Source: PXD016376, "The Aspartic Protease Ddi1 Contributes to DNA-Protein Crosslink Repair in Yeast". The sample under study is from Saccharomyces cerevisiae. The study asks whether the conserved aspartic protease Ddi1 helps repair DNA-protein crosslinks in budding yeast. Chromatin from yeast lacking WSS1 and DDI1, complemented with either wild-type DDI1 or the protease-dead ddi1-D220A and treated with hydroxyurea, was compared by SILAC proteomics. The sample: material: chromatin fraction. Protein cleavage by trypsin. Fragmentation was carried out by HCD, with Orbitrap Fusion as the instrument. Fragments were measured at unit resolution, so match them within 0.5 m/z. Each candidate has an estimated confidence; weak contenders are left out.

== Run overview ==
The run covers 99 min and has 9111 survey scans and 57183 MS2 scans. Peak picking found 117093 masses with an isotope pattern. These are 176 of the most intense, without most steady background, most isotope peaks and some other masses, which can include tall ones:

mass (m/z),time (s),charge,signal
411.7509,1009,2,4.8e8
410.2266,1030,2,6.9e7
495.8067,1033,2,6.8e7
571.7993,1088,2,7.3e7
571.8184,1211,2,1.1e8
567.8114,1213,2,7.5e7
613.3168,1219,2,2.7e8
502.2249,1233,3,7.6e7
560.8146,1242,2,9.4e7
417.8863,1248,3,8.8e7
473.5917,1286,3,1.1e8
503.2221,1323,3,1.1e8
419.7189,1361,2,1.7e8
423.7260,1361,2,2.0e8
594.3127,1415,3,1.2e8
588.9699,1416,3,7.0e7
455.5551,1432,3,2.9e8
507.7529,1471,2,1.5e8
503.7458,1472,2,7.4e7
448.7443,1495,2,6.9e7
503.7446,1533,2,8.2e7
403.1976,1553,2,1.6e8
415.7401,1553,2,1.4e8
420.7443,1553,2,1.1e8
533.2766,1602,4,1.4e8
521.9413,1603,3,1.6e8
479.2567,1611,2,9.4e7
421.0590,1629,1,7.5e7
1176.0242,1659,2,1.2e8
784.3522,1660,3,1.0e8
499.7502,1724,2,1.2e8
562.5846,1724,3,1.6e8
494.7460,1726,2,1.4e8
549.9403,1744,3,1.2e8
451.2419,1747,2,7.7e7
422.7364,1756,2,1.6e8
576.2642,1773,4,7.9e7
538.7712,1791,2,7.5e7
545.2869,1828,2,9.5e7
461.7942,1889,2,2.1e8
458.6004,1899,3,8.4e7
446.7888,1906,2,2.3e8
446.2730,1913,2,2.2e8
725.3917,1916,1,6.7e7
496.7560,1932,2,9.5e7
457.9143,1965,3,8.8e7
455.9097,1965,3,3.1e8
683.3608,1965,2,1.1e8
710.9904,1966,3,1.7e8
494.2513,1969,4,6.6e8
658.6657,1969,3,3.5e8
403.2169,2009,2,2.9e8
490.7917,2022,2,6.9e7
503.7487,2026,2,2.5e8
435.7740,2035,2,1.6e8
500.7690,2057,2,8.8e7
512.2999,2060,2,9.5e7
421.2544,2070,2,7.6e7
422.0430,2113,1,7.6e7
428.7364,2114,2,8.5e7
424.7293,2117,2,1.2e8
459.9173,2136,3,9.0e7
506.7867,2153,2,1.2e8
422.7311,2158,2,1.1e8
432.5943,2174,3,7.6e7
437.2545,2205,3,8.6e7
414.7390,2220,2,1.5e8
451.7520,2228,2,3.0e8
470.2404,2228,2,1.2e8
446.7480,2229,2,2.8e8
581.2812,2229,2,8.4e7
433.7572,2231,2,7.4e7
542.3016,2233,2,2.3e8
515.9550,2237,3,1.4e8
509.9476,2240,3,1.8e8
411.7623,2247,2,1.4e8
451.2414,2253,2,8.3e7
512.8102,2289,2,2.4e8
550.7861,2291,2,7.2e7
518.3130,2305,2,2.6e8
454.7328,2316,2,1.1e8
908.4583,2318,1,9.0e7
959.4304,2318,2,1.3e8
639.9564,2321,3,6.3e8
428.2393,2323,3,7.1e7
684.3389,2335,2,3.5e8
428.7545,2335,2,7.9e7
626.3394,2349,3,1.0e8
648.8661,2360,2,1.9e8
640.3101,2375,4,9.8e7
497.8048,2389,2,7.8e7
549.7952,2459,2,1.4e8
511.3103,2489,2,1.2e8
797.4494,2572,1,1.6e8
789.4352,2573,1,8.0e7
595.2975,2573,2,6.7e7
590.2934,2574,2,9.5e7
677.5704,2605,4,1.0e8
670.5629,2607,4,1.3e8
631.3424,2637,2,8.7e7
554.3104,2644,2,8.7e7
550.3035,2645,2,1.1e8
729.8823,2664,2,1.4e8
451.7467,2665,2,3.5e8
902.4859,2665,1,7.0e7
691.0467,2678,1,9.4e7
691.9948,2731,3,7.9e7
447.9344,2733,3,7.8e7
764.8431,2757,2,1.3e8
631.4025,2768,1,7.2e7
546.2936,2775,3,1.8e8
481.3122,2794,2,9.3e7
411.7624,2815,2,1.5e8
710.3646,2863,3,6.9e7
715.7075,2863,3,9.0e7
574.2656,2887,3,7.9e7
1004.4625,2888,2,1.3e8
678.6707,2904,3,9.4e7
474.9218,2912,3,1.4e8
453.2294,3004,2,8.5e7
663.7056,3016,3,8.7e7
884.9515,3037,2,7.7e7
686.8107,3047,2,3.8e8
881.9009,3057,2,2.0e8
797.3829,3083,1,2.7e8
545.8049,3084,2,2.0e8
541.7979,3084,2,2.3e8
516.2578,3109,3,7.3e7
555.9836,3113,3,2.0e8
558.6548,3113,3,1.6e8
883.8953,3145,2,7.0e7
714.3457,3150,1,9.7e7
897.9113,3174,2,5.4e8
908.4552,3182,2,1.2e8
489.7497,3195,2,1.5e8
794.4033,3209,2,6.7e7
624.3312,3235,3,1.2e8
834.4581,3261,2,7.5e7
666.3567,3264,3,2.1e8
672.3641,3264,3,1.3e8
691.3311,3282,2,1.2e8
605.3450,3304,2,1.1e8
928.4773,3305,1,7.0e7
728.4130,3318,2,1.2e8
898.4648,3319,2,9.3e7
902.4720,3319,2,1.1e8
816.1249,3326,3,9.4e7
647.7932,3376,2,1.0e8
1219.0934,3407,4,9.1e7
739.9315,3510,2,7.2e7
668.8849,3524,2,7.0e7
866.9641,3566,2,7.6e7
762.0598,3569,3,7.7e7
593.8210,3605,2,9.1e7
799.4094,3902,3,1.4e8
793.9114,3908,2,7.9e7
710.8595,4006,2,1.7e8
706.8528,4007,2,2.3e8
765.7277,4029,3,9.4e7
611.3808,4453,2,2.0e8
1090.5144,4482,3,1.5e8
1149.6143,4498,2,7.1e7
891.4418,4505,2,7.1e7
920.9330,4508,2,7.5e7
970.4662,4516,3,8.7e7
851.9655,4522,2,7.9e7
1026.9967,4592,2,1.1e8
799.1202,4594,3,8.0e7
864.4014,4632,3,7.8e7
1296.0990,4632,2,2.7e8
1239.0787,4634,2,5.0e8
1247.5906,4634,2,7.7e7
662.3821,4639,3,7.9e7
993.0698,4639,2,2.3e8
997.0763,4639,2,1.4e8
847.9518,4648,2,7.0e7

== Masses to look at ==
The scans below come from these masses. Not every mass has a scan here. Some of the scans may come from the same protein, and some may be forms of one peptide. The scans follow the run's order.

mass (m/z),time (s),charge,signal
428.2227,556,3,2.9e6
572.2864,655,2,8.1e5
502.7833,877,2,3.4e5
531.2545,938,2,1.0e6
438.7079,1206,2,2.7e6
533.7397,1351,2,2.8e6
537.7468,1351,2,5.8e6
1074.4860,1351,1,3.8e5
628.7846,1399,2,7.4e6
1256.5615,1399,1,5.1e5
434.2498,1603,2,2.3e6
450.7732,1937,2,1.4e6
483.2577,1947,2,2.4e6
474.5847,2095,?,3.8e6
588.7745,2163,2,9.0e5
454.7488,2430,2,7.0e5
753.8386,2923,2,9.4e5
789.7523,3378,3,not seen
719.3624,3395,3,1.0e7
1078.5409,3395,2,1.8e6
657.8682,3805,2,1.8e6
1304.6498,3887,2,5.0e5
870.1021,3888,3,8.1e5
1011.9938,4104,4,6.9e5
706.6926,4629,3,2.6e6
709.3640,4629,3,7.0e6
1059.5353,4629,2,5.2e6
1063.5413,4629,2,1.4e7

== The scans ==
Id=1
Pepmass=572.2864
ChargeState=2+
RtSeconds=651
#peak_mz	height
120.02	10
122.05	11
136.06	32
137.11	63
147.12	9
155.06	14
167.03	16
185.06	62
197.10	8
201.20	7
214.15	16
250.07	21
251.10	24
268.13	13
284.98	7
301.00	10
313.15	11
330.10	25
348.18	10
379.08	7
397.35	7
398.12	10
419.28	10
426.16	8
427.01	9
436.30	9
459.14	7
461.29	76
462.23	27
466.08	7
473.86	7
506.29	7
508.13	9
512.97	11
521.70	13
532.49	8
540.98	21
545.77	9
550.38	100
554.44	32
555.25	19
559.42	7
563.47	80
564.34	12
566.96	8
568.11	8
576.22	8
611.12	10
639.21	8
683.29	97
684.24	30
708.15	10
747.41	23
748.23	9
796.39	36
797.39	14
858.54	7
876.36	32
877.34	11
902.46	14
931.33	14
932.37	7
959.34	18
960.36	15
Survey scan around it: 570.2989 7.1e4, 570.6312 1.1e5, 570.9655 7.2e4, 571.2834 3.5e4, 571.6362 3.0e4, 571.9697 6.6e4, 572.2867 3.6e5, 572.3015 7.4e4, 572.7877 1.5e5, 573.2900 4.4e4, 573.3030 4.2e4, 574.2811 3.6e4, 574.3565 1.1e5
Match: TR[Label:13C(6)15N(4)]EGNDLYR[Label:13C(6)15N(4)]
Estimated confidence: 99%
From: ATP synthase subunit beta, mitochondrial (ATP2, P00830)
Fragment matches: [(136.06, "Imm-Y"), (167.03, "y_1-H2O"), (185.06, "y_1"), (250.07, "b_2-H2O"), (251.10, "b_2-NH3"), (268.13, "b_2"), (330.10, "y_2-H2O"), (348.18, "y_2"), (379.08, "b_3-H2O"), (397.35, "b_3"), (426.16, "a_4"), (436.30, "b_4-H2O"), (461.29, "y_3"), (462.23, "y_3+i"), (521.70, "y_8²⁺"), (559.42, "y_4-NH3"), (563.47, "precursor-H2O²⁺"), (576.22, "y_4"), (683.29, "b_6"), (684.24, "b_6+i"), (747.41, "y_6"), (748.23, "y_6+i"), (796.39, "b_7"), (797.39, "b_7+i"), (858.54, "y_7-H2O"), (876.36, "y_7"), (877.34, "y_7+i"), (959.34, "b_8")]

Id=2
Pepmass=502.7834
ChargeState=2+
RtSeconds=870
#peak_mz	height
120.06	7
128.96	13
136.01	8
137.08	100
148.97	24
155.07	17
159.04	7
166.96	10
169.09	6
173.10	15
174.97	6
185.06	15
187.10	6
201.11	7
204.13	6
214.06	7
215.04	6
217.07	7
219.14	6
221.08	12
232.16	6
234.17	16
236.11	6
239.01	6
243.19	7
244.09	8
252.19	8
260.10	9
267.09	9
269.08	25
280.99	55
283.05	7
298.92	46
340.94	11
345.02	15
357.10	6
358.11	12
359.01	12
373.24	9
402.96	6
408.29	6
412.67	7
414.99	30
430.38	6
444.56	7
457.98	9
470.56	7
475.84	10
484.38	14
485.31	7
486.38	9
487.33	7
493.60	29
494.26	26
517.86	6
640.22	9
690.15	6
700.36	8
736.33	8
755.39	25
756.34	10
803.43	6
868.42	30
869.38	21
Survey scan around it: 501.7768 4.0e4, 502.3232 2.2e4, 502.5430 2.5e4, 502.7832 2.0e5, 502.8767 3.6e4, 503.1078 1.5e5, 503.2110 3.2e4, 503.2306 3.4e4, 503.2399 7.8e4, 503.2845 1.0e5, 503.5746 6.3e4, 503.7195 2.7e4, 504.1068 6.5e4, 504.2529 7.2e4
Match: K[Label:13C(6)15N(2)]LDELENK[Label:13C(6)15N(2)]
Estimated confidence: 99%
From: Heat shock protein 104 (HSP104, P31539)
Fragment matches: [(137.08, "y_1-H2O"), (155.07, "y_1"), (232.16, "b_2-H2O"), (252.19, "y_2-NH3"), (269.08, "y_2"), (493.60, "precursor-H2O²⁺"), (640.22, "y_5"), (736.33, "b_6"), (755.39, "y_6"), (756.34, "y_6+i"), (868.42, "y_7"), (869.38, "y_7+i")]

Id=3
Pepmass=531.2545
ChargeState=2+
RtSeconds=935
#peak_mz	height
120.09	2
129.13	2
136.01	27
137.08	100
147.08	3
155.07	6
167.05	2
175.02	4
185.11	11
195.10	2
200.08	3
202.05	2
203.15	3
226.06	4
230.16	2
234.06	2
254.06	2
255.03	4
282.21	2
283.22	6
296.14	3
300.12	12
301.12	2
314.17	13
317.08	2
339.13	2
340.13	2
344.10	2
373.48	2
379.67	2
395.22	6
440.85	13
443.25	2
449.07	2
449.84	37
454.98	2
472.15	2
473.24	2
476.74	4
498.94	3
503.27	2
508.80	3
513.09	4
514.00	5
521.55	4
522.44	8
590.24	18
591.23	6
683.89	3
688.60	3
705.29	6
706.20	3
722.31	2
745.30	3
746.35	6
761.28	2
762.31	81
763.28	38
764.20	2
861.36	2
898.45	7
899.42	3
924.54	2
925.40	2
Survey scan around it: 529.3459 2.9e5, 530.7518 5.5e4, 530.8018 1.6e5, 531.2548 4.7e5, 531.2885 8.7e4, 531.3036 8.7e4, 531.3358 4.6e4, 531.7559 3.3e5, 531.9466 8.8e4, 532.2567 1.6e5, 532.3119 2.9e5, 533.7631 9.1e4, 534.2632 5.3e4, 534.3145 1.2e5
Match: YK[Label:13C(6)15N(2)]GDFEER[Label:13C(6)15N(4)]
Estimated confidence: 99%
From: Heat shock protein 104 (HSP104, P31539)
Fragment matches: [(120.09, "Imm-F"), (167.05, "y_1-H2O"), (185.11, "y_1"), (282.21, "b_2-H2O"), (283.22, "b_2-NH3"), (300.12, "b_2"), (314.17, "y_2"), (339.13, "b_3-H2O"), (340.13, "b_3-NH3"), (440.85, "y_7-H2O²⁺"), (443.25, "y_3"), (449.84, "y_7²⁺"), (590.24, "y_4"), (705.29, "y_5"), (706.20, "y_5+i"), (745.30, "y_6-NH3"), (762.31, "y_6"), (763.28, "y_6+i"), (898.45, "y_7"), (899.42, "y_7+i")]

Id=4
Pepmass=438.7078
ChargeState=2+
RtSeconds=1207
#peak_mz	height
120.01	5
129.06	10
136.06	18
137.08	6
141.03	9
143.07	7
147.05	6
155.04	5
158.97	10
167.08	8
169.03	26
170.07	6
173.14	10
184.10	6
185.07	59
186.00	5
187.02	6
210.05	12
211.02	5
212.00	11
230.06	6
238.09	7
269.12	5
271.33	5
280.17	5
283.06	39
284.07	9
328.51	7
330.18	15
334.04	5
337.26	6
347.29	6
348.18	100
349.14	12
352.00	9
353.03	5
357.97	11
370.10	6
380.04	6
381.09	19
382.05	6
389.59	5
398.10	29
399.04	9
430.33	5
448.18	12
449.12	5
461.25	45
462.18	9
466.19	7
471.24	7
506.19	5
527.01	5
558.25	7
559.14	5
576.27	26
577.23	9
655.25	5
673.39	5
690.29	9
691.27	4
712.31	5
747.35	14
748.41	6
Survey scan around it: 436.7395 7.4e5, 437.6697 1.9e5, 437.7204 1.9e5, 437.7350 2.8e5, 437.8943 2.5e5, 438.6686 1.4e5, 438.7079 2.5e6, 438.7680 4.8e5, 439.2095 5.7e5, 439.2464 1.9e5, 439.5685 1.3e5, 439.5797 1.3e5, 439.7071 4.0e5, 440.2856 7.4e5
Against scan 1, the neutral mass is about 267.16 Da lighter. Recurring here: that scan's y_1, y_2, y_3, y_4 and y_6.
Match: EGNDLYR[Label:13C(6)15N(4)]
Estimated confidence: 99%
From: ATP synthase subunit beta, mitochondrial (ATP2, P00830)
Fragment matches: [(136.06, "Imm-Y"), (158.97, "a_2"), (167.08, "y_1-H2O"), (169.03, "b_2-H2O"), (185.07, "y_1"), (187.02, "b_2"), (283.06, "b_3-H2O"), (330.18, "y_2-H2O"), (348.18, "y_2"), (398.10, "b_4-H2O"), (461.25, "y_3"), (462.18, "y_3+i"), (558.25, "y_4-H2O"), (576.27, "y_4"), (577.23, "y_4+i"), (673.39, "y_5-NH3"), (690.29, "y_5"), (691.27, "y_5+i"), (747.35, "y_6"), (748.41, "y_6+i")]

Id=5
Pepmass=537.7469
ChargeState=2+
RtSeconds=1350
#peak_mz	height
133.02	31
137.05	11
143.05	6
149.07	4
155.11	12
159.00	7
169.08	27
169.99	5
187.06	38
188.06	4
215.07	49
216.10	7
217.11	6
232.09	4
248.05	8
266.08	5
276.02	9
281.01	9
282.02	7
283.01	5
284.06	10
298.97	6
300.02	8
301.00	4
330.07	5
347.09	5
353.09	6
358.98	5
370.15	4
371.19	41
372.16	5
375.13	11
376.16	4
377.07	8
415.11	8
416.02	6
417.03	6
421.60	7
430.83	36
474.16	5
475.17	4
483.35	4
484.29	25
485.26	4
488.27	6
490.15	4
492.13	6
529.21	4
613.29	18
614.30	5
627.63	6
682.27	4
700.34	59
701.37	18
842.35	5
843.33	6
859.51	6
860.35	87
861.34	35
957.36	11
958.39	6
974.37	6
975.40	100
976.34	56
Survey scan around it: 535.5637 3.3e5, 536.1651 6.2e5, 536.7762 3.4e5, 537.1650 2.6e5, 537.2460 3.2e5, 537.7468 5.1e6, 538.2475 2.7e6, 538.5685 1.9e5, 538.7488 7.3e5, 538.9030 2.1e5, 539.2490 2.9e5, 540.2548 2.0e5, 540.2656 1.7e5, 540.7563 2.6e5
Match: VDC[Carbamidomethyl]SELSEK[Label:13C(6)15N(2)]
Estimated confidence: 99%
From: Heat shock protein 104 (HSP104, P31539)
Fragment matches: [(137.05, "y_1-H2O"), (155.11, "y_1"), (187.06, "a_2"), (215.07, "b_2"), (266.08, "y_2-H2O"), (284.06, "y_2"), (347.09, "a_3"), (371.19, "y_3"), (372.16, "y_3+i"), (375.13, "b_3"), (376.16, "b_3+i"), (430.83, "y_7²⁺"), (484.29, "y_4"), (485.26, "y_4+i"), (488.27, "y_8²⁺"), (613.29, "y_5"), (614.30, "y_5+i"), (682.27, "y_6-H2O"), (700.34, "y_6"), (701.37, "y_6+i"), (842.35, "y_7-H2O"), (843.33, "y_7-NH3"), (860.35, "y_7"), (861.34, "y_7+i"), (957.36, "y_8-H2O"), (975.40, "y_8"), (976.34, "y_8+i")]

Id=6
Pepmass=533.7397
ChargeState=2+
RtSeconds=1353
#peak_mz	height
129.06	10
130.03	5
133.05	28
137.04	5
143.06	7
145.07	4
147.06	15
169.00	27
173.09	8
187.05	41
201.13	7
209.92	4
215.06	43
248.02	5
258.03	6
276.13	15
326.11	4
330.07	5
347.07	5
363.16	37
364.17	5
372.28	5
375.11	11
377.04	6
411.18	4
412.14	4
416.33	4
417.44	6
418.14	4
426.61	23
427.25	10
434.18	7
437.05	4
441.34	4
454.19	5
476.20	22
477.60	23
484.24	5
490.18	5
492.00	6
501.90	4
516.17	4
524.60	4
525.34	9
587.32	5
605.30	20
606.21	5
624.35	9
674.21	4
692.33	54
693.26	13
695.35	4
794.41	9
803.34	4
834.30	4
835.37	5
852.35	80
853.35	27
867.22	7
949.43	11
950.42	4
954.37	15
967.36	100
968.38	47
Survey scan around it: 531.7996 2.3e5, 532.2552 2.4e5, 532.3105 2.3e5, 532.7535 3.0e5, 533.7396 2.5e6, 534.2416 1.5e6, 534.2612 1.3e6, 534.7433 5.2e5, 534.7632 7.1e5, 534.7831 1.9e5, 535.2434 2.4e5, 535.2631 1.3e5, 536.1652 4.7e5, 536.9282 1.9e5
Against scan 5, this peptide measures about 8.01 Da lighter. Recurring here: scan 5's b_2 and b_3. Shifted by that mass: that scan's y_1 to 147.06, y_2 to 276.13, y_3 to 363.16, y_4 to 476.20, y_5 to 605.30.
Match: VDC[Carbamidomethyl]SELSEK
Estimated confidence: 99%
From: Heat shock protein 104 (HSP104, P31539)
Fragment matches: [(129.06, "y_1-H2O"), (147.06, "y_1"), (187.05, "a_2"), (215.06, "b_2"), (258.03, "y_2-H2O"), (276.13, "y_2"), (347.07, "a_3"), (363.16, "y_3"), (364.17, "y_3+i"), (375.11, "b_3"), (426.61, "y_7²⁺"), (434.18, "a_4"), (476.20, "y_4"), (484.24, "y_8²⁺"), (587.32, "y_5-H2O"), (605.30, "y_5"), (606.21, "y_5+i"), (674.21, "y_6-H2O"), (692.33, "y_6"), (693.26, "y_6+i"), (834.30, "y_7-H2O"), (835.37, "y_7-NH3"), (852.35, "y_7"), (853.35, "y_7+i"), (949.43, "y_8-H2O"), (967.36, "y_8"), (968.38, "y_8+i")]

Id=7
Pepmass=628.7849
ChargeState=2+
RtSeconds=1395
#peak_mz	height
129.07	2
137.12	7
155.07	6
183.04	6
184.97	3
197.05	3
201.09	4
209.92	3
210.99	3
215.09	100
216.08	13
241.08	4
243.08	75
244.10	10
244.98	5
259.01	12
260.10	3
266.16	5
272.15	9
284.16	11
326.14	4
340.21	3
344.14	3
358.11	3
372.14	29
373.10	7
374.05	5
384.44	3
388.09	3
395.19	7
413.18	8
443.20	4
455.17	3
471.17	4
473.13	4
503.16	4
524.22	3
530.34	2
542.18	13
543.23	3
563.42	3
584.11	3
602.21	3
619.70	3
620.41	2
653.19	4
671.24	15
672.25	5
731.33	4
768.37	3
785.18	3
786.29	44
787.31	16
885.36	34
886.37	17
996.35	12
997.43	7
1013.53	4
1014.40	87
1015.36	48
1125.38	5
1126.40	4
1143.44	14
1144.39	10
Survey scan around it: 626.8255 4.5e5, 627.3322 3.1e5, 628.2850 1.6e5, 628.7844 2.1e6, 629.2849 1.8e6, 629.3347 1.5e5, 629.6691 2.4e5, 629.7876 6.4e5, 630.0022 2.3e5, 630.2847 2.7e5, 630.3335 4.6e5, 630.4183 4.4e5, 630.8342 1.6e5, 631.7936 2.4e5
Match: LEEVDEEEEK[Label:13C(6)15N(2)]
Estimated confidence: 99%
From: ATP-dependent molecular chaperone HSP82 (HSP82, P02829)
Fragment matches: [(137.12, "y_1-H2O"), (155.07, "y_1"), (215.09, "a_2"), (243.08, "b_2"), (266.16, "y_2-H2O"), (284.16, "y_2"), (344.14, "a_3"), (372.14, "b_3"), (373.10, "b_3+i"), (395.19, "y_3-H2O"), (413.18, "y_3"), (471.17, "b_4"), (524.22, "y_4-H2O"), (542.18, "y_4"), (543.23, "y_4+i"), (619.70, "precursor-H2O²⁺"), (653.19, "y_5-H2O"), (671.24, "y_5"), (672.25, "y_5+i"), (768.37, "y_6-H2O"), (786.29, "y_6"), (787.31, "y_6+i"), (885.36, "y_7"), (886.37, "y_7+i"), (996.35, "y_8-H2O"), (1014.40, "y_8"), (1015.36, "y_8+i"), (1125.38, "y_9-H2O"), (1143.44, "y_9"), (1144.39, "y_9+i")]

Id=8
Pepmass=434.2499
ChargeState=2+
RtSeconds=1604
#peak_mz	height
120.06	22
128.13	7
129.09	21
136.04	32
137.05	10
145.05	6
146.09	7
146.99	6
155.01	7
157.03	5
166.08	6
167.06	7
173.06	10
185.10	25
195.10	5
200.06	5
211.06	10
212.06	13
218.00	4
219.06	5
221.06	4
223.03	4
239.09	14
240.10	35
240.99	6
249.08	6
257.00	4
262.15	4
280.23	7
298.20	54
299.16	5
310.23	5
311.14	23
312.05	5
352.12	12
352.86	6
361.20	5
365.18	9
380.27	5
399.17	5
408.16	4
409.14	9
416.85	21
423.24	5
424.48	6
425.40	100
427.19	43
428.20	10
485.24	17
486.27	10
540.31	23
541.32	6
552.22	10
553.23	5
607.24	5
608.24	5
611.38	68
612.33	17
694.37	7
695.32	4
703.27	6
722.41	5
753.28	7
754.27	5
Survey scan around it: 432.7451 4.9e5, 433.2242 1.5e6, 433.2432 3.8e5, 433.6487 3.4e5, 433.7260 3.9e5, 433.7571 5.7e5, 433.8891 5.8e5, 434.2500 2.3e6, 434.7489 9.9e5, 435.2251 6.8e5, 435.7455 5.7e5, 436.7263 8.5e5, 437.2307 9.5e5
Match: QQALELR[Label:13C(6)15N(4)]
Estimated confidence: 99%
From: Heat shock protein 104 (HSP104, P31539)
Fragment matches: [(167.06, "y_1-H2O"), (185.10, "y_1"), (239.09, "b_2-H2O"), (240.10, "b_2-NH3"), (257.00, "b_2"), (280.23, "y_2-H2O"), (298.20, "y_2"), (311.14, "b_3-NH3"), (409.14, "y_3-H2O"), (423.24, "b_4-H2O"), (425.40, "precursor-H2O²⁺"), (427.19, "y_3"), (428.20, "y_3+i"), (540.31, "y_4"), (541.32, "y_4+i"), (552.22, "b_5-H2O"), (611.38, "y_5"), (612.33, "y_5+i"), (722.41, "y_6-NH3")]

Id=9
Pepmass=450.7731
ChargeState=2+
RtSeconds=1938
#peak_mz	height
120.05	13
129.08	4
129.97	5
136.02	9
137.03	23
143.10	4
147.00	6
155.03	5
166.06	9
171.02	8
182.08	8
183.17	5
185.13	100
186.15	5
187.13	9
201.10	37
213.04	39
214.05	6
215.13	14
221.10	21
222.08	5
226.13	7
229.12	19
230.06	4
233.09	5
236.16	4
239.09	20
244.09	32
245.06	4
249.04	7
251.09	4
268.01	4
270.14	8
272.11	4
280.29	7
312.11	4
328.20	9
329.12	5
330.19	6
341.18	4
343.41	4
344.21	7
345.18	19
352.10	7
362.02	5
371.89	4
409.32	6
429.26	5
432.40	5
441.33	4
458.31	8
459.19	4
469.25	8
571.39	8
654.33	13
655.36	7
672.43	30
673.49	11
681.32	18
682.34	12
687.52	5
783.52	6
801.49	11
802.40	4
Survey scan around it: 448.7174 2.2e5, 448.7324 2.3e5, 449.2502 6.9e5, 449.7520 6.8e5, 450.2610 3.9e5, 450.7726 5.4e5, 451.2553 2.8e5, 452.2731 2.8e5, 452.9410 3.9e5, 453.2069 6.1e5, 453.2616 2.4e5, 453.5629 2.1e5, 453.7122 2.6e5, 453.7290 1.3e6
Match: VETLITPK
Estimated confidence: 99%
From: Uncharacterized RNA-binding protein YGR250C (YGR250C, P53316)
Fragment matches: [(129.08, "y_1-H2O"), (201.10, "a_2"), (226.13, "y_2-H2O"), (229.12, "b_2"), (244.09, "y_2"), (312.11, "b_3-H2O"), (328.20, "y_3-NH3"), (330.19, "b_3"), (345.18, "y_3"), (441.33, "y_4-NH3"), (458.31, "y_4"), (571.39, "y_5"), (654.33, "y_6-H2O"), (672.43, "y_6"), (673.49, "y_6+i"), (783.52, "y_7-H2O"), (801.49, "y_7"), (802.40, "y_7+i")]

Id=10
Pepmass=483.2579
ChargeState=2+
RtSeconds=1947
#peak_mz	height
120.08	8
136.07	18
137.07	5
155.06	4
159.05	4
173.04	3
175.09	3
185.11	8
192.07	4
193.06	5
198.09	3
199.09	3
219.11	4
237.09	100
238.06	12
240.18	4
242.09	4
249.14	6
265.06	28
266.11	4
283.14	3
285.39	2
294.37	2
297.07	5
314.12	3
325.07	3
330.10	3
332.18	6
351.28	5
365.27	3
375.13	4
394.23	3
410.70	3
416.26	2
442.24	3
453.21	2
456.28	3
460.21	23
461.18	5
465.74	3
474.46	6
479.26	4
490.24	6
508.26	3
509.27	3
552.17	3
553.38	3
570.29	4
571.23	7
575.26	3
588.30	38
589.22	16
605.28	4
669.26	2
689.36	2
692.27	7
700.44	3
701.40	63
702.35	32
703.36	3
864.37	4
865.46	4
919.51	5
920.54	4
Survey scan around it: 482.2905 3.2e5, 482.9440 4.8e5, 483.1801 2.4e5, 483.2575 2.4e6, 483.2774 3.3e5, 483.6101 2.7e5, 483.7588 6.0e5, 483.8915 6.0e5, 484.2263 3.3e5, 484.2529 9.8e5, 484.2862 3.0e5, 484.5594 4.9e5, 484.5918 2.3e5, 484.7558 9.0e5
Match: TYIQQFR[Label:13C(6)15N(4)]
Estimated confidence: 99%
From: Actin-related protein 2/3 complex subunit 3 (ARC18, Q05933)
Fragment matches: [(120.08, "Imm-F"), (136.07, "Imm-Y"), (185.11, "y_1"), (237.09, "a_2"), (265.06, "b_2"), (332.18, "y_2"), (442.24, "y_3-H2O"), (460.21, "y_3"), (461.18, "y_3+i"), (570.29, "y_4-H2O"), (571.23, "y_4-NH3"), (588.30, "y_4"), (589.22, "y_4+i"), (701.40, "y_5"), (702.35, "y_5+i"), (864.37, "y_6")]

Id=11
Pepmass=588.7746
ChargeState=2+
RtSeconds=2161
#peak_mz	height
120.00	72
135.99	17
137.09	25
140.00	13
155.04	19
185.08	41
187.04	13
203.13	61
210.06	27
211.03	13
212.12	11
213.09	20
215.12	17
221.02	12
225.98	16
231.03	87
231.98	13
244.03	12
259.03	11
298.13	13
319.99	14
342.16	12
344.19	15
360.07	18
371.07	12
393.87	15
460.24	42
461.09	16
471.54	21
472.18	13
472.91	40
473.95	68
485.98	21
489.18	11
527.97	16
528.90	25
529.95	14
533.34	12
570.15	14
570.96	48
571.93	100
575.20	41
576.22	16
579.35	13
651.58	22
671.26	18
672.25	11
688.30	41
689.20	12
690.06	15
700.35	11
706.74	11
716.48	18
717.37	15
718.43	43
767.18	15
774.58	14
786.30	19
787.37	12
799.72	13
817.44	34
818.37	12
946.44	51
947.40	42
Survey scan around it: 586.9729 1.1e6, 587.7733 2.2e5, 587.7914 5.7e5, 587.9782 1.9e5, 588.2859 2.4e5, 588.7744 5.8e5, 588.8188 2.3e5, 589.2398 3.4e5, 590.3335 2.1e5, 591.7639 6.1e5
Match: TEEEIDGAFR[Label:13C(6)15N(4)]
Estimated confidence: 99%
From: Protein SEY1 (SEY1, Q99287)
Fragment matches: [(120.00, "Imm-F"), (185.08, "y_1"), (203.13, "a_2"), (213.09, "b_2-H2O"), (231.03, "b_2"), (342.16, "b_3-H2O"), (360.07, "b_3"), (460.24, "y_4"), (461.09, "y_4+i"), (473.95, "y_8²⁺"), (489.18, "b_4"), (575.20, "y_5"), (576.22, "y_5+i"), (671.26, "y_6-NH3"), (688.30, "y_6"), (689.20, "y_6+i"), (817.44, "y_7"), (818.37, "y_7+i"), (946.44, "y_8")]

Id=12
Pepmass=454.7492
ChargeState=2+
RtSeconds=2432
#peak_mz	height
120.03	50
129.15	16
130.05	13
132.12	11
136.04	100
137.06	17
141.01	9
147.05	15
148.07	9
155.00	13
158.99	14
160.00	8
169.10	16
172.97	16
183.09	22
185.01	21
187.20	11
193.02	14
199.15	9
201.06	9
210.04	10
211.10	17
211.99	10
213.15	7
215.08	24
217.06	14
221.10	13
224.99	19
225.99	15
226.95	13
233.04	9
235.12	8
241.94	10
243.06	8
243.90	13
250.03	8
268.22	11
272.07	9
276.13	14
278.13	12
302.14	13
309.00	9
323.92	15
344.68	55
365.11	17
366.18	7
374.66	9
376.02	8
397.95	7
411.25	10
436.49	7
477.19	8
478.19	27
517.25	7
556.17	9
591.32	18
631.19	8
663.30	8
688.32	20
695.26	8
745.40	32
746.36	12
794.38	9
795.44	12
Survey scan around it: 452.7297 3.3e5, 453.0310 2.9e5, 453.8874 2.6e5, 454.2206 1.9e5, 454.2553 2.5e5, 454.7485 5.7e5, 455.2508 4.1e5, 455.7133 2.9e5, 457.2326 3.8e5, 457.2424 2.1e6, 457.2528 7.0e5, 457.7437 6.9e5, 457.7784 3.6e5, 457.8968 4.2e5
Match: YGPILSMK
Estimated confidence: 99%
From: Uncharacterized RNA-binding protein YGR250C (YGR250C, P53316)
Fragment matches: [(147.05, "y_1"), (193.02, "a_2"), (221.10, "b_2"), (278.13, "y_2"), (344.68, "y_6²⁺"), (365.11, "y_3"), (478.19, "y_4"), (591.32, "y_5"), (631.19, "b_6"), (688.32, "y_6"), (745.40, "y_7"), (746.36, "y_7+i")]

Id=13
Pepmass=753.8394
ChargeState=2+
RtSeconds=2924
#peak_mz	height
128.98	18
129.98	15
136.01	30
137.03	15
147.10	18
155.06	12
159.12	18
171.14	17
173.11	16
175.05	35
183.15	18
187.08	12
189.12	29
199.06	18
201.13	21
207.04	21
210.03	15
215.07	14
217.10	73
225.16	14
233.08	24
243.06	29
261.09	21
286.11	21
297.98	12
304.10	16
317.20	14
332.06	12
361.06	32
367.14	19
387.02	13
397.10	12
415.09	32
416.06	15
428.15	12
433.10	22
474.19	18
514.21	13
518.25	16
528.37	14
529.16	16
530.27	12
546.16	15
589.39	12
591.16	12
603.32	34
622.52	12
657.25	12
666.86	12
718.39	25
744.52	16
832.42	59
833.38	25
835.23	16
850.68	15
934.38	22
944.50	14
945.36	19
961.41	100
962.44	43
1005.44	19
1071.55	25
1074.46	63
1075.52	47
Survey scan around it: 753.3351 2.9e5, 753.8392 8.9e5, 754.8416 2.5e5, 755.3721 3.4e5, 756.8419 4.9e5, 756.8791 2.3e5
Match: TDSELENDELWR
Estimated confidence: 99%
From: Glycolytic genes transcriptional activator GCR2 (GCR2, Q01722)
Fragment matches: [(159.12, "Imm-W"), (175.05, "y_1"), (189.12, "a_2"), (199.06, "b_2-H2O"), (217.10, "b_2"), (286.11, "b_3-H2O"), (304.10, "b_3"), (361.06, "y_2"), (415.09, "b_4-H2O"), (433.10, "b_4"), (474.19, "y_3"), (518.25, "a_5"), (546.16, "b_5"), (603.32, "y_4"), (657.25, "b_6-H2O"), (718.39, "y_5"), (832.42, "y_6"), (833.38, "y_6+i"), (961.41, "y_7"), (962.44, "y_7+i"), (1074.46, "y_8"), (1075.52, "y_8+i")]

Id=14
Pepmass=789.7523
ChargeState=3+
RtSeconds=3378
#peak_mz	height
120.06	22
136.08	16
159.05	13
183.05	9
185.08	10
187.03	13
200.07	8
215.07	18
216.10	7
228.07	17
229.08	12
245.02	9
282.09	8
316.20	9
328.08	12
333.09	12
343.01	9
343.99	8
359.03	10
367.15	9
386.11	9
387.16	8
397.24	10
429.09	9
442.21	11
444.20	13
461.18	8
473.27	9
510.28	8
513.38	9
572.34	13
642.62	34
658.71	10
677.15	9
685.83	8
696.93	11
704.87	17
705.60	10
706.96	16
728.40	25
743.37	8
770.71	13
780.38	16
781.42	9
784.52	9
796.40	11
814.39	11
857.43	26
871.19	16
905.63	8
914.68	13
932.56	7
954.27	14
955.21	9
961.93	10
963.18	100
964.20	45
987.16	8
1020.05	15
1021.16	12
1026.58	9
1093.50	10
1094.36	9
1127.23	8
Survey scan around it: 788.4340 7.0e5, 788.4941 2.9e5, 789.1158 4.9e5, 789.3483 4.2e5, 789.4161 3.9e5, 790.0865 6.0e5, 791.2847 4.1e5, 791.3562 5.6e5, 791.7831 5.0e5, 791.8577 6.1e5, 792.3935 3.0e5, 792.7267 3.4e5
Match: VDLNPSNSMGPIDTEAVIRPLK via the M+1 peak
Estimated confidence: 99%
From: Glycolytic genes transcriptional activator GCR2 (GCR2, Q01722)
Fragment matches: [(187.03, "a_2"), (215.07, "b_2"), (328.08, "b_3"), (442.21, "b_4"), (513.38, "y_4"), (642.62, "y_18³⁺"), (704.87, "y_13²⁺"), (770.71, "y_14²⁺"), (796.40, "y_7"), (814.39, "y_15²⁺"), (871.19, "y_16²⁺ or b_17²⁺"), (914.68, "y_17²⁺"), (963.18, "y_18²⁺"), (1020.05, "y_19²⁺"), (1026.58, "y_9")]

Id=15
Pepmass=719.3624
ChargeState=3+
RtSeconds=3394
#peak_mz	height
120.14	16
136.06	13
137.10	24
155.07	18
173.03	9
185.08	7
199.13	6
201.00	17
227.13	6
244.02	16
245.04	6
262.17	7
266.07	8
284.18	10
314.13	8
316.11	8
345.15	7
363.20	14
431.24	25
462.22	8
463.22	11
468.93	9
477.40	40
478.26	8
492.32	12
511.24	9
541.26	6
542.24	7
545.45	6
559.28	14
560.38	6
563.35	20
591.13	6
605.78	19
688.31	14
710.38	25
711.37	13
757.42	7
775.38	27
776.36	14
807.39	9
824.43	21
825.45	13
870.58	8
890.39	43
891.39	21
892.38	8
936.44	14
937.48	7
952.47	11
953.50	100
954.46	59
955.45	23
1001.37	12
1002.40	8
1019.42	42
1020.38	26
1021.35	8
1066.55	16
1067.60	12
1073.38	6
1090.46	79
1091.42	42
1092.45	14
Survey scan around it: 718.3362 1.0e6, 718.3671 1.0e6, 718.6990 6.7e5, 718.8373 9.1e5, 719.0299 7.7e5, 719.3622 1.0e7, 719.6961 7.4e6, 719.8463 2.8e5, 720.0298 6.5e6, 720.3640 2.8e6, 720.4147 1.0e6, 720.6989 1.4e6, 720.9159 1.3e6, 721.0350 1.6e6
Match: K[Label:13C(6)15N(2)]LIEAFNEIAEDSEQFEK[Label:13C(6)15N(2)]
Estimated confidence: 99%
From: ATP-dependent molecular chaperone HSP82 (HSP82, P02829)
Fragment matches: [(120.14, "Imm-F"), (137.10, "y_1-H2O"), (155.07, "y_1"), (266.07, "y_2-H2O"), (284.18, "y_2"), (363.20, "b_3"), (431.24, "y_3"), (477.40, "b_8²⁺"), (492.32, "b_4"), (541.26, "y_4-H2O"), (542.24, "y_4-NH3"), (559.28, "y_4"), (563.35, "b_5"), (688.31, "y_5"), (710.38, "b_6"), (711.37, "b_6+i"), (757.42, "y_6-H2O"), (775.38, "y_6"), (776.36, "y_6+i"), (807.39, "b_7-NH3"), (824.43, "b_7"), (825.45, "b_7+i"), (890.39, "y_7"), (891.39, "y_7+i"), (936.44, "b_8-NH3"), (937.48, "b_8-NH3+i"), (953.50, "b_8"), (954.46, "b_8+i"), (1001.37, "y_8-H2O or b_17²⁺"), (1019.42, "y_8"), (1020.38, "y_8+i"), (1066.55, "b_9"), (1067.60, "b_9+i"), (1073.38, "y_9-NH3"), (1090.46, "y_9"), (1091.42, "y_9+i")]

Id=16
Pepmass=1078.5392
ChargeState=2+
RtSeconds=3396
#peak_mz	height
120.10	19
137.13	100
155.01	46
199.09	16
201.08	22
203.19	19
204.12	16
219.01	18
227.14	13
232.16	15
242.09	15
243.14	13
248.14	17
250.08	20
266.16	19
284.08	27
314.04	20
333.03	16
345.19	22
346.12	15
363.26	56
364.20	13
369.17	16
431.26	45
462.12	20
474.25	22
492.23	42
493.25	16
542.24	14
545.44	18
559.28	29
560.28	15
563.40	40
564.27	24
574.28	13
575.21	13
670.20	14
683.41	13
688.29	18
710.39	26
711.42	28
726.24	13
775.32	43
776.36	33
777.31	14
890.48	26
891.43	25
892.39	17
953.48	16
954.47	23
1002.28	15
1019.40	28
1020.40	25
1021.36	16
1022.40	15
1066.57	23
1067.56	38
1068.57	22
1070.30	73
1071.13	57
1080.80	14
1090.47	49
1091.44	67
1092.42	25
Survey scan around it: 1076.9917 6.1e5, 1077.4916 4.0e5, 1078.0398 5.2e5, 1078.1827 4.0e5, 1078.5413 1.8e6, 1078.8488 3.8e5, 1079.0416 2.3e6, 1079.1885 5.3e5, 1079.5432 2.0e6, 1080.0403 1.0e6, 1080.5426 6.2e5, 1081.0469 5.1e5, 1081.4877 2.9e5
The same neutral mass as scan 15, at another charge and at about the same time. The peaks in common include that scan's y_2, y_3, y_4, y_5, y_6, y_7, y_8 and y_9.
Match: K[Label:13C(6)15N(2)]LIEAFNEIAEDSEQFEK[Label:13C(6)15N(2)]
Estimated confidence: 99%
From: ATP-dependent molecular chaperone HSP82 (HSP82, P02829)
Fragment matches: [(120.10, "Imm-F"), (137.13, "y_1-H2O"), (155.01, "y_1"), (232.16, "b_2-H2O"), (250.08, "b_2"), (266.16, "y_2-H2O"), (284.08, "y_2"), (345.19, "b_3-H2O"), (363.26, "b_3"), (364.20, "b_3+i"), (431.26, "y_3"), (474.25, "b_4-H2O"), (492.23, "b_4"), (493.25, "b_4+i"), (542.24, "y_4-NH3"), (559.28, "y_4"), (563.40, "b_5"), (688.29, "y_5"), (710.39, "b_6"), (775.32, "y_6"), (890.48, "y_7"), (953.48, "b_8"), (1019.40, "y_8"), (1066.57, "b_9"), (1090.47, "y_9")]

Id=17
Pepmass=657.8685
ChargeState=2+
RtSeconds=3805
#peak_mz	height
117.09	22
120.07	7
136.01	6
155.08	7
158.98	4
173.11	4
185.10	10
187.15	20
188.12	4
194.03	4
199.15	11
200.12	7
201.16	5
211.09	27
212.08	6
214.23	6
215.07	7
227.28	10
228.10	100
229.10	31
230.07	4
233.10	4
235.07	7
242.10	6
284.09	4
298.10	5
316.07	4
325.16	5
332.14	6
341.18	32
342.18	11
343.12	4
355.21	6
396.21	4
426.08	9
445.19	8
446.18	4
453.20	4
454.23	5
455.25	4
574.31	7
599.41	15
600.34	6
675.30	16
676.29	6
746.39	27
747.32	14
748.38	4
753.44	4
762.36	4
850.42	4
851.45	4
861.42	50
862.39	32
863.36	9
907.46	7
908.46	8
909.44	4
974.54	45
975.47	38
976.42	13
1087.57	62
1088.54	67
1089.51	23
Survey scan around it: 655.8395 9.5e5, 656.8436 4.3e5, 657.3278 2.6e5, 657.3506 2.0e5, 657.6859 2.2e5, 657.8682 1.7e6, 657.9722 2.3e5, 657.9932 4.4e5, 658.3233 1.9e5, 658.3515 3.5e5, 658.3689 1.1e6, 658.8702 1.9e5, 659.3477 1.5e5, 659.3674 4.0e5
Match: VQLLDATEIFR[Label:13C(6)15N(4)]
Estimated confidence: 99%
From: ER-derived vesicles protein ERV14 (ERV14, P53173)
Fragment matches: [(120.07, "Imm-F"), (185.10, "y_1"), (211.09, "b_2-NH3"), (228.10, "b_2"), (332.14, "y_2"), (341.18, "b_3"), (445.19, "y_3"), (454.23, "b_4"), (574.31, "y_4"), (599.41, "y_10-H2O²⁺"), (675.30, "y_5"), (676.29, "y_5+i"), (746.39, "y_6"), (747.32, "y_6+i"), (861.42, "y_7"), (862.39, "y_7+i"), (974.54, "y_8"), (1087.57, "y_9")]

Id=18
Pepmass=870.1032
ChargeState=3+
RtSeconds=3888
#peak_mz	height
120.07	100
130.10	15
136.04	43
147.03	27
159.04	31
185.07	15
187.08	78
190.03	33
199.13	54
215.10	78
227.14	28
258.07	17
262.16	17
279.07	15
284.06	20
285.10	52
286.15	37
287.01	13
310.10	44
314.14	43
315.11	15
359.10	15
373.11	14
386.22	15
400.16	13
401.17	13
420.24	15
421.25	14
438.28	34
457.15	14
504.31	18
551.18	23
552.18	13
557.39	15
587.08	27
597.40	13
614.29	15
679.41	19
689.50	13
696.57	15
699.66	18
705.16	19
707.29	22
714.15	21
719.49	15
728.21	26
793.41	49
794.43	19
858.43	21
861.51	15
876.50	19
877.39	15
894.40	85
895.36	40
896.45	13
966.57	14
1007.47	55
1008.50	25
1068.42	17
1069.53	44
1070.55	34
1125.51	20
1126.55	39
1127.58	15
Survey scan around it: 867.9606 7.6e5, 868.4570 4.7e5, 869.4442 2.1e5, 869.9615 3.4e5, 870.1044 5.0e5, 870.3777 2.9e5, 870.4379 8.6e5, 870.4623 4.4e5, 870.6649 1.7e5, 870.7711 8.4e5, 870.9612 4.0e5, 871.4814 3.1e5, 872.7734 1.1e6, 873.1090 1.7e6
Match: LLGTTAGYVGYDEGGFLTNQLQYK
Estimated confidence: 99%
From: Heat shock protein 104 (HSP104, P31539)
Fragment matches: [(120.07, "Imm-F"), (136.04, "Imm-Y"), (147.03, "y_1"), (199.13, "a_2"), (227.14, "b_2"), (284.06, "b_3"), (310.10, "y_2"), (420.24, "y_3-H2O"), (438.28, "y_3"), (504.31, "y_8²⁺"), (551.18, "y_4"), (557.39, "b_6"), (614.29, "b_7"), (679.41, "y_5"), (699.66, "y_12²⁺ or b_14²⁺"), (793.41, "y_6"), (794.43, "y_6+i"), (876.50, "b_9"), (894.40, "y_7"), (895.36, "y_7+i"), (1007.47, "y_8"), (1008.50, "y_8+i")]

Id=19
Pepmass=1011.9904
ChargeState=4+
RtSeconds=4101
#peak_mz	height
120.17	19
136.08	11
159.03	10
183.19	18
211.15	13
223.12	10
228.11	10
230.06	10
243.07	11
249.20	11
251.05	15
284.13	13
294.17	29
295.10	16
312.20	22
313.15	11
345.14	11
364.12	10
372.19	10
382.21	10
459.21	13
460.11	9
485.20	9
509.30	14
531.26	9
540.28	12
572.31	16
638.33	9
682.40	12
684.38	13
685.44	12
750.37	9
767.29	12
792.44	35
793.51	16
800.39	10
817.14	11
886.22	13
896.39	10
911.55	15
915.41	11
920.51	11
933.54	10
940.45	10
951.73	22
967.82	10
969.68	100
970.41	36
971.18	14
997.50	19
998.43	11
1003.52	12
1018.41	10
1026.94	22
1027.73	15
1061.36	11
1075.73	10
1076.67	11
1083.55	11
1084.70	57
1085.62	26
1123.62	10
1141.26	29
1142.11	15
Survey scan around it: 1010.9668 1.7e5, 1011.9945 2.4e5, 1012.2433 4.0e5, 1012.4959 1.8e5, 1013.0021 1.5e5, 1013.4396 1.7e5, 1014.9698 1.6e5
Match: SYINC[Carbamidomethyl]EPNTIPITFILDDPAGNSWIEYKPGEPQHK via the M+1 peak
Estimated confidence: 40%
Lower-ranked matches: SYINC[Carbamidomethyl]EPNTIPITFILDDPAGN[Deamidated]SWIEYKPGEPQHK - 40%; SYINC[Carbamidomethyl]EPN[Deamidated]TIPITFILDDPAGNSWIEYKPGEPQHK - 5%
From: Zinc finger chaperone ZPR1 (ZPR1, P53303)
Fragment matches, assuming the first: [(120.17, "Imm-F"), (136.08, "Imm-Y"), (159.03, "Imm-W"), (223.12, "a_2"), (251.05, "b_2"), (284.13, "y_2"), (364.12, "b_3"), (509.30, "y_4"), (638.33, "y_5 or b_5"), (750.37, "b_6-NH3"), (767.29, "b_6"), (792.44, "y_7"), (793.51, "y_7+i"), (920.51, "y_8"), (951.73, "y_25³⁺"), (969.68, "y_17²⁺"), (1026.94, "y_18²⁺"), (1061.36, "b_9-H2O or y_28³⁺"), (1083.55, "y_9"), (1084.70, "y_19²⁺"), (1141.26, "y_20²⁺")]

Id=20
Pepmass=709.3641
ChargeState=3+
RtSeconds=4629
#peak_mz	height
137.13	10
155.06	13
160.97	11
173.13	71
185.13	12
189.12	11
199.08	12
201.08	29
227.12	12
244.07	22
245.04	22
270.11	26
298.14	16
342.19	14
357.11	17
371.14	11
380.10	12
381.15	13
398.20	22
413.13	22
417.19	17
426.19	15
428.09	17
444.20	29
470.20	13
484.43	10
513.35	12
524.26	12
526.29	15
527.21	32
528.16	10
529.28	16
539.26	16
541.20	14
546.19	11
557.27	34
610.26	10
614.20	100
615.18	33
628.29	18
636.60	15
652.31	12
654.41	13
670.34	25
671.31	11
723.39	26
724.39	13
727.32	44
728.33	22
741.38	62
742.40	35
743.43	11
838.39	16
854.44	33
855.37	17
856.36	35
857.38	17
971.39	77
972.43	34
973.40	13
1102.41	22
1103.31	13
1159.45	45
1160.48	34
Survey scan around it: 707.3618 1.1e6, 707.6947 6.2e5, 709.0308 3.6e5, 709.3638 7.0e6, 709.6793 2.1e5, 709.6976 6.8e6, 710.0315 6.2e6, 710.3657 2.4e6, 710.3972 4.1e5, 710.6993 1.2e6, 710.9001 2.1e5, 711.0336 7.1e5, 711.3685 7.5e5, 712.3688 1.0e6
Match: SLQDIIAILGMDELSEQDK[Label:13C(6)15N(2)]
Estimated confidence: 99%
From: ATP synthase subunit beta, mitochondrial (ATP2, P00830)
Fragment matches: [(155.06, "y_1"), (173.13, "a_2"), (201.08, "b_2"), (270.11, "y_2"), (381.15, "y_3-NH3"), (398.20, "y_3"), (426.19, "b_4-H2O"), (444.20, "b_4"), (484.43, "b_9²⁺"), (527.21, "y_4"), (528.16, "y_4+i"), (529.28, "a_5"), (539.26, "b_5-H2O"), (557.27, "b_5"), (614.20, "y_5"), (615.18, "y_5+i"), (636.60, "y_11²⁺"), (652.31, "b_6-H2O"), (670.34, "b_6"), (671.31, "b_6+i"), (723.39, "b_7-H2O"), (727.32, "y_6"), (728.33, "y_6+i"), (741.38, "b_7"), (742.40, "b_7+i"), (838.39, "y_7-H2O"), (854.44, "b_8"), (855.37, "b_8+i"), (856.36, "y_7"), (857.38, "y_7+i"), (971.39, "y_8"), (972.43, "y_8+i"), (1102.41, "y_9"), (1103.31, "y_9+i"), (1159.45, "y_10"), (1160.48, "y_10+i")]

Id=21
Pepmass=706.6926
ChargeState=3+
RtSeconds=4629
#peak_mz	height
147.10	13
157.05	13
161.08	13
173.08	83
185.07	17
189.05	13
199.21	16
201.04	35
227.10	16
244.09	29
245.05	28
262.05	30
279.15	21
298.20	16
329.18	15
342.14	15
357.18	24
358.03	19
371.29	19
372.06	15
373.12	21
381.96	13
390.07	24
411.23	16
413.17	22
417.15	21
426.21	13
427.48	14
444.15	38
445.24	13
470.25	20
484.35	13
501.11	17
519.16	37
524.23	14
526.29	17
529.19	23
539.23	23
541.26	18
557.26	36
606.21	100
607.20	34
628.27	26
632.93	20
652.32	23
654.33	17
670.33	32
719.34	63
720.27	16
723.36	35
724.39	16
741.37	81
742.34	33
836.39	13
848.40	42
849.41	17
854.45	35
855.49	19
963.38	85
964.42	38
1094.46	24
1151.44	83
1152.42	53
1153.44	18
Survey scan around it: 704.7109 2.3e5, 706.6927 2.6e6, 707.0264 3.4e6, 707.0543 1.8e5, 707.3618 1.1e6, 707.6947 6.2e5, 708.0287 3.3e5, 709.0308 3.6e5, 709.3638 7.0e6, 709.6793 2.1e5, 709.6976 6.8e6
Against scan 20, this peptide measures about 8.01 Da lighter. The peaks in common include that scan's b_2, b_4, b_5, b_6, b_7, b_8 and b_9²⁺. Shifted by that mass: that scan's y_1 to 147.10, y_2 to 262.05, y_3 to 390.07, y_4 to 519.16, y_5 to 606.21.
Match: SLQDIIAILGMDELSEQDK
Estimated confidence: 99%
From: ATP synthase subunit beta, mitochondrial (ATP2, P00830)
Fragment matches: [(147.10, "y_1"), (173.08, "a_2"), (201.04, "b_2"), (244.09, "y_2-H2O"), (262.05, "y_2"), (329.18, "b_3"), (373.12, "y_3-NH3"), (390.07, "y_3"), (426.21, "b_4-H2O"), (444.15, "b_4"), (445.24, "b_4+i"), (484.35, "b_9²⁺"), (519.16, "y_4"), (557.26, "b_5"), (606.21, "y_5"), (607.20, "y_5+i"), (632.93, "y_11²⁺"), (652.32, "b_6-H2O"), (670.33, "b_6"), (719.34, "y_6"), (720.27, "y_6+i"), (723.36, "b_7-H2O"), (724.39, "b_7-H2O+i"), (741.37, "b_7"), (742.34, "b_7+i"), (836.39, "b_8-H2O"), (848.40, "y_7"), (849.41, "y_7+i"), (854.45, "b_8"), (855.49, "b_8+i"), (963.38, "y_8"), (964.42, "y_8+i"), (1094.46, "y_9"), (1151.44, "y_10"), (1152.42, "y_10+i")]

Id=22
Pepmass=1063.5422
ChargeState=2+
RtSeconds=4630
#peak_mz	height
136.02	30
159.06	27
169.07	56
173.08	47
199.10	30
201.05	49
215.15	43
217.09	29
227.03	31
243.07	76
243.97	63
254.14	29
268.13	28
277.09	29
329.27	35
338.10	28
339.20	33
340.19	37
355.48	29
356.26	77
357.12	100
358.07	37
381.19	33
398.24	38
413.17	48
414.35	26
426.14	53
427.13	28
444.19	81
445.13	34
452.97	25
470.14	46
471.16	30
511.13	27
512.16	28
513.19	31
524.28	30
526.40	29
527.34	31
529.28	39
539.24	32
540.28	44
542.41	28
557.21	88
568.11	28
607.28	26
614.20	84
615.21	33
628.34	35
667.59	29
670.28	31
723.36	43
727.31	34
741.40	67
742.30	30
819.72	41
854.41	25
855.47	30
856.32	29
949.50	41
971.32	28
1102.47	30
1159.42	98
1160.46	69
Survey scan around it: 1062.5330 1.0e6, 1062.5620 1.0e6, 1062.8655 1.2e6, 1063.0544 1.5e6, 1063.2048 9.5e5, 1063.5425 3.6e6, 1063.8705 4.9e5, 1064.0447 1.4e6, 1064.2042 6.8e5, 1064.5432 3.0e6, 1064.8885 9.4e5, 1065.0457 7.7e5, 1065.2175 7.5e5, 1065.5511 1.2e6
Same neutral mass as scan 20, in a different charge state and at about the same time. Shared peaks include scan 20's b_8, y_3, y_5, y_6, y_7, y_8, y_9 and y_10.
Match: SLQDIIAILGMDELSEQDK[Label:13C(6)15N(2)]
Estimated confidence: 99%
From: ATP synthase subunit beta, mitochondrial (ATP2, P00830)
Fragment matches: [(173.08, "a_2"), (201.05, "b_2"), (329.27, "b_3"), (398.24, "y_3"), (426.14, "b_4-H2O"), (444.19, "b_4"), (529.28, "a_5"), (539.24, "b_5-H2O"), (557.21, "b_5"), (614.20, "y_5"), (615.21, "y_5+i"), (670.28, "b_6"), (723.36, "b_7-H2O"), (727.31, "y_6"), (741.40, "b_7"), (742.30, "b_7+i"), (854.41, "b_8"), (856.32, "y_7"), (949.50, "b_9-H2O"), (971.32, "y_8"), (1102.47, "y_9"), (1159.42, "y_10"), (1160.46, "y_10+i")]

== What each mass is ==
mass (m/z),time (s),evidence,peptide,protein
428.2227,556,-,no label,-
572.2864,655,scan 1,TR[Label:13C(6)15N(4)]EGNDLYR[Label:13C(6)15N(4)],ATP2
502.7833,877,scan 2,K[Label:13C(6)15N(2)]LDELENK[Label:13C(6)15N(2)],HSP104
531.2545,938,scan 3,YK[Label:13C(6)15N(2)]GDFEER[Label:13C(6)15N(4)],HSP104
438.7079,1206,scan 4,EGNDLYR[Label:13C(6)15N(4)],ATP2
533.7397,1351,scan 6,VDC[Carbamidomethyl]SELSEK,HSP104
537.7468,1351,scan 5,VDC[Carbamidomethyl]SELSEK[Label:13C(6)15N(2)],HSP104
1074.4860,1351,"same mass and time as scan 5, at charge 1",VDC[Carbamidomethyl]SELSEK[Label:13C(6)15N(2)],HSP104
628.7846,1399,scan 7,LEEVDEEEEK[Label:13C(6)15N(2)],HSP82
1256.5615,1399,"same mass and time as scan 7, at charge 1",LEEVDEEEEK[Label:13C(6)15N(2)],HSP82
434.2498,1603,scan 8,QQALELR[Label:13C(6)15N(4)],HSP104
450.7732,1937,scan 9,VETLITPK,YGR250C
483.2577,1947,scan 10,TYIQQFR[Label:13C(6)15N(4)],ARC18
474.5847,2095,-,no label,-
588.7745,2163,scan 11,TEEEIDGAFR[Label:13C(6)15N(4)],SEY1
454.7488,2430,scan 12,YGPILSMK,YGR250C
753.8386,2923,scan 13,TDSELENDELWR,GCR2
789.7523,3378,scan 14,VDLNPSNSMGPIDTEAVIRPLK via the M+1 peak,GCR2
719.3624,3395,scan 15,K[Label:13C(6)15N(2)]LIEAFNEIAEDSEQFEK[Label:13C(6)15N(2)],HSP82
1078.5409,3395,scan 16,K[Label:13C(6)15N(2)]LIEAFNEIAEDSEQFEK[Label:13C(6)15N(2)],HSP82
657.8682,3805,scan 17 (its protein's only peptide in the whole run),VQLLDATEIFR[Label:13C(6)15N(4)],ERV14 (rests on one peptide)
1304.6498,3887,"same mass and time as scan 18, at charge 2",LLGTTAGYVGYDEGGFLTNQLQYK,HSP104
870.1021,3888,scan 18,LLGTTAGYVGYDEGGFLTNQLQYK,HSP104
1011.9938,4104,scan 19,SYINC[Carbamidomethyl]EPNTIPITFILDDPAGNSWIEYKPGEPQHK via the M+1 peak (uncertain),ZPR1
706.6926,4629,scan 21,SLQDIIAILGMDELSEQDK,ATP2
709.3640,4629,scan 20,SLQDIIAILGMDELSEQDK[Label:13C(6)15N(2)],ATP2
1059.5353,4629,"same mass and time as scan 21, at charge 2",SLQDIIAILGMDELSEQDK,ATP2
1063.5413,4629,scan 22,SLQDIIAILGMDELSEQDK[Label:13C(6)15N(2)],ATP2

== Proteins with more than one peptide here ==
- Scans 1, 4, 20, 21 and 22: 3 peptides of ATP synthase subunit beta, mitochondrial (ATP2, P00830). These scans cover residues 224-232 and 416-434 of its 511 residues.
- Scans 2, 3, 5, 6, 8 and 18: 5 peptides of Heat shock protein 104 (HSP104, P31539). These scans cover residues 142-148, 257-264, 482-489, 641-649 and 655-678 of its 908 residues.
- Scans 7, 15 and 16: 2 peptides of ATP-dependent molecular chaperone HSP82 (HSP82, P02829). These scans cover residues 244-253 and 399-416 of its 709 residues.
- Scans 9 and 12: 2 peptides of Uncharacterized RNA-binding protein YGR250C (YGR250C, P53316). These scans cover residues 218-225 and 310-317 of its 781 residues.
- Scans 13 and 14: 2 peptides of Glycolytic genes transcriptional activator GCR2 (GCR2, Q01722). These scans cover residues 201-212 and 462-483 of its 534 residues.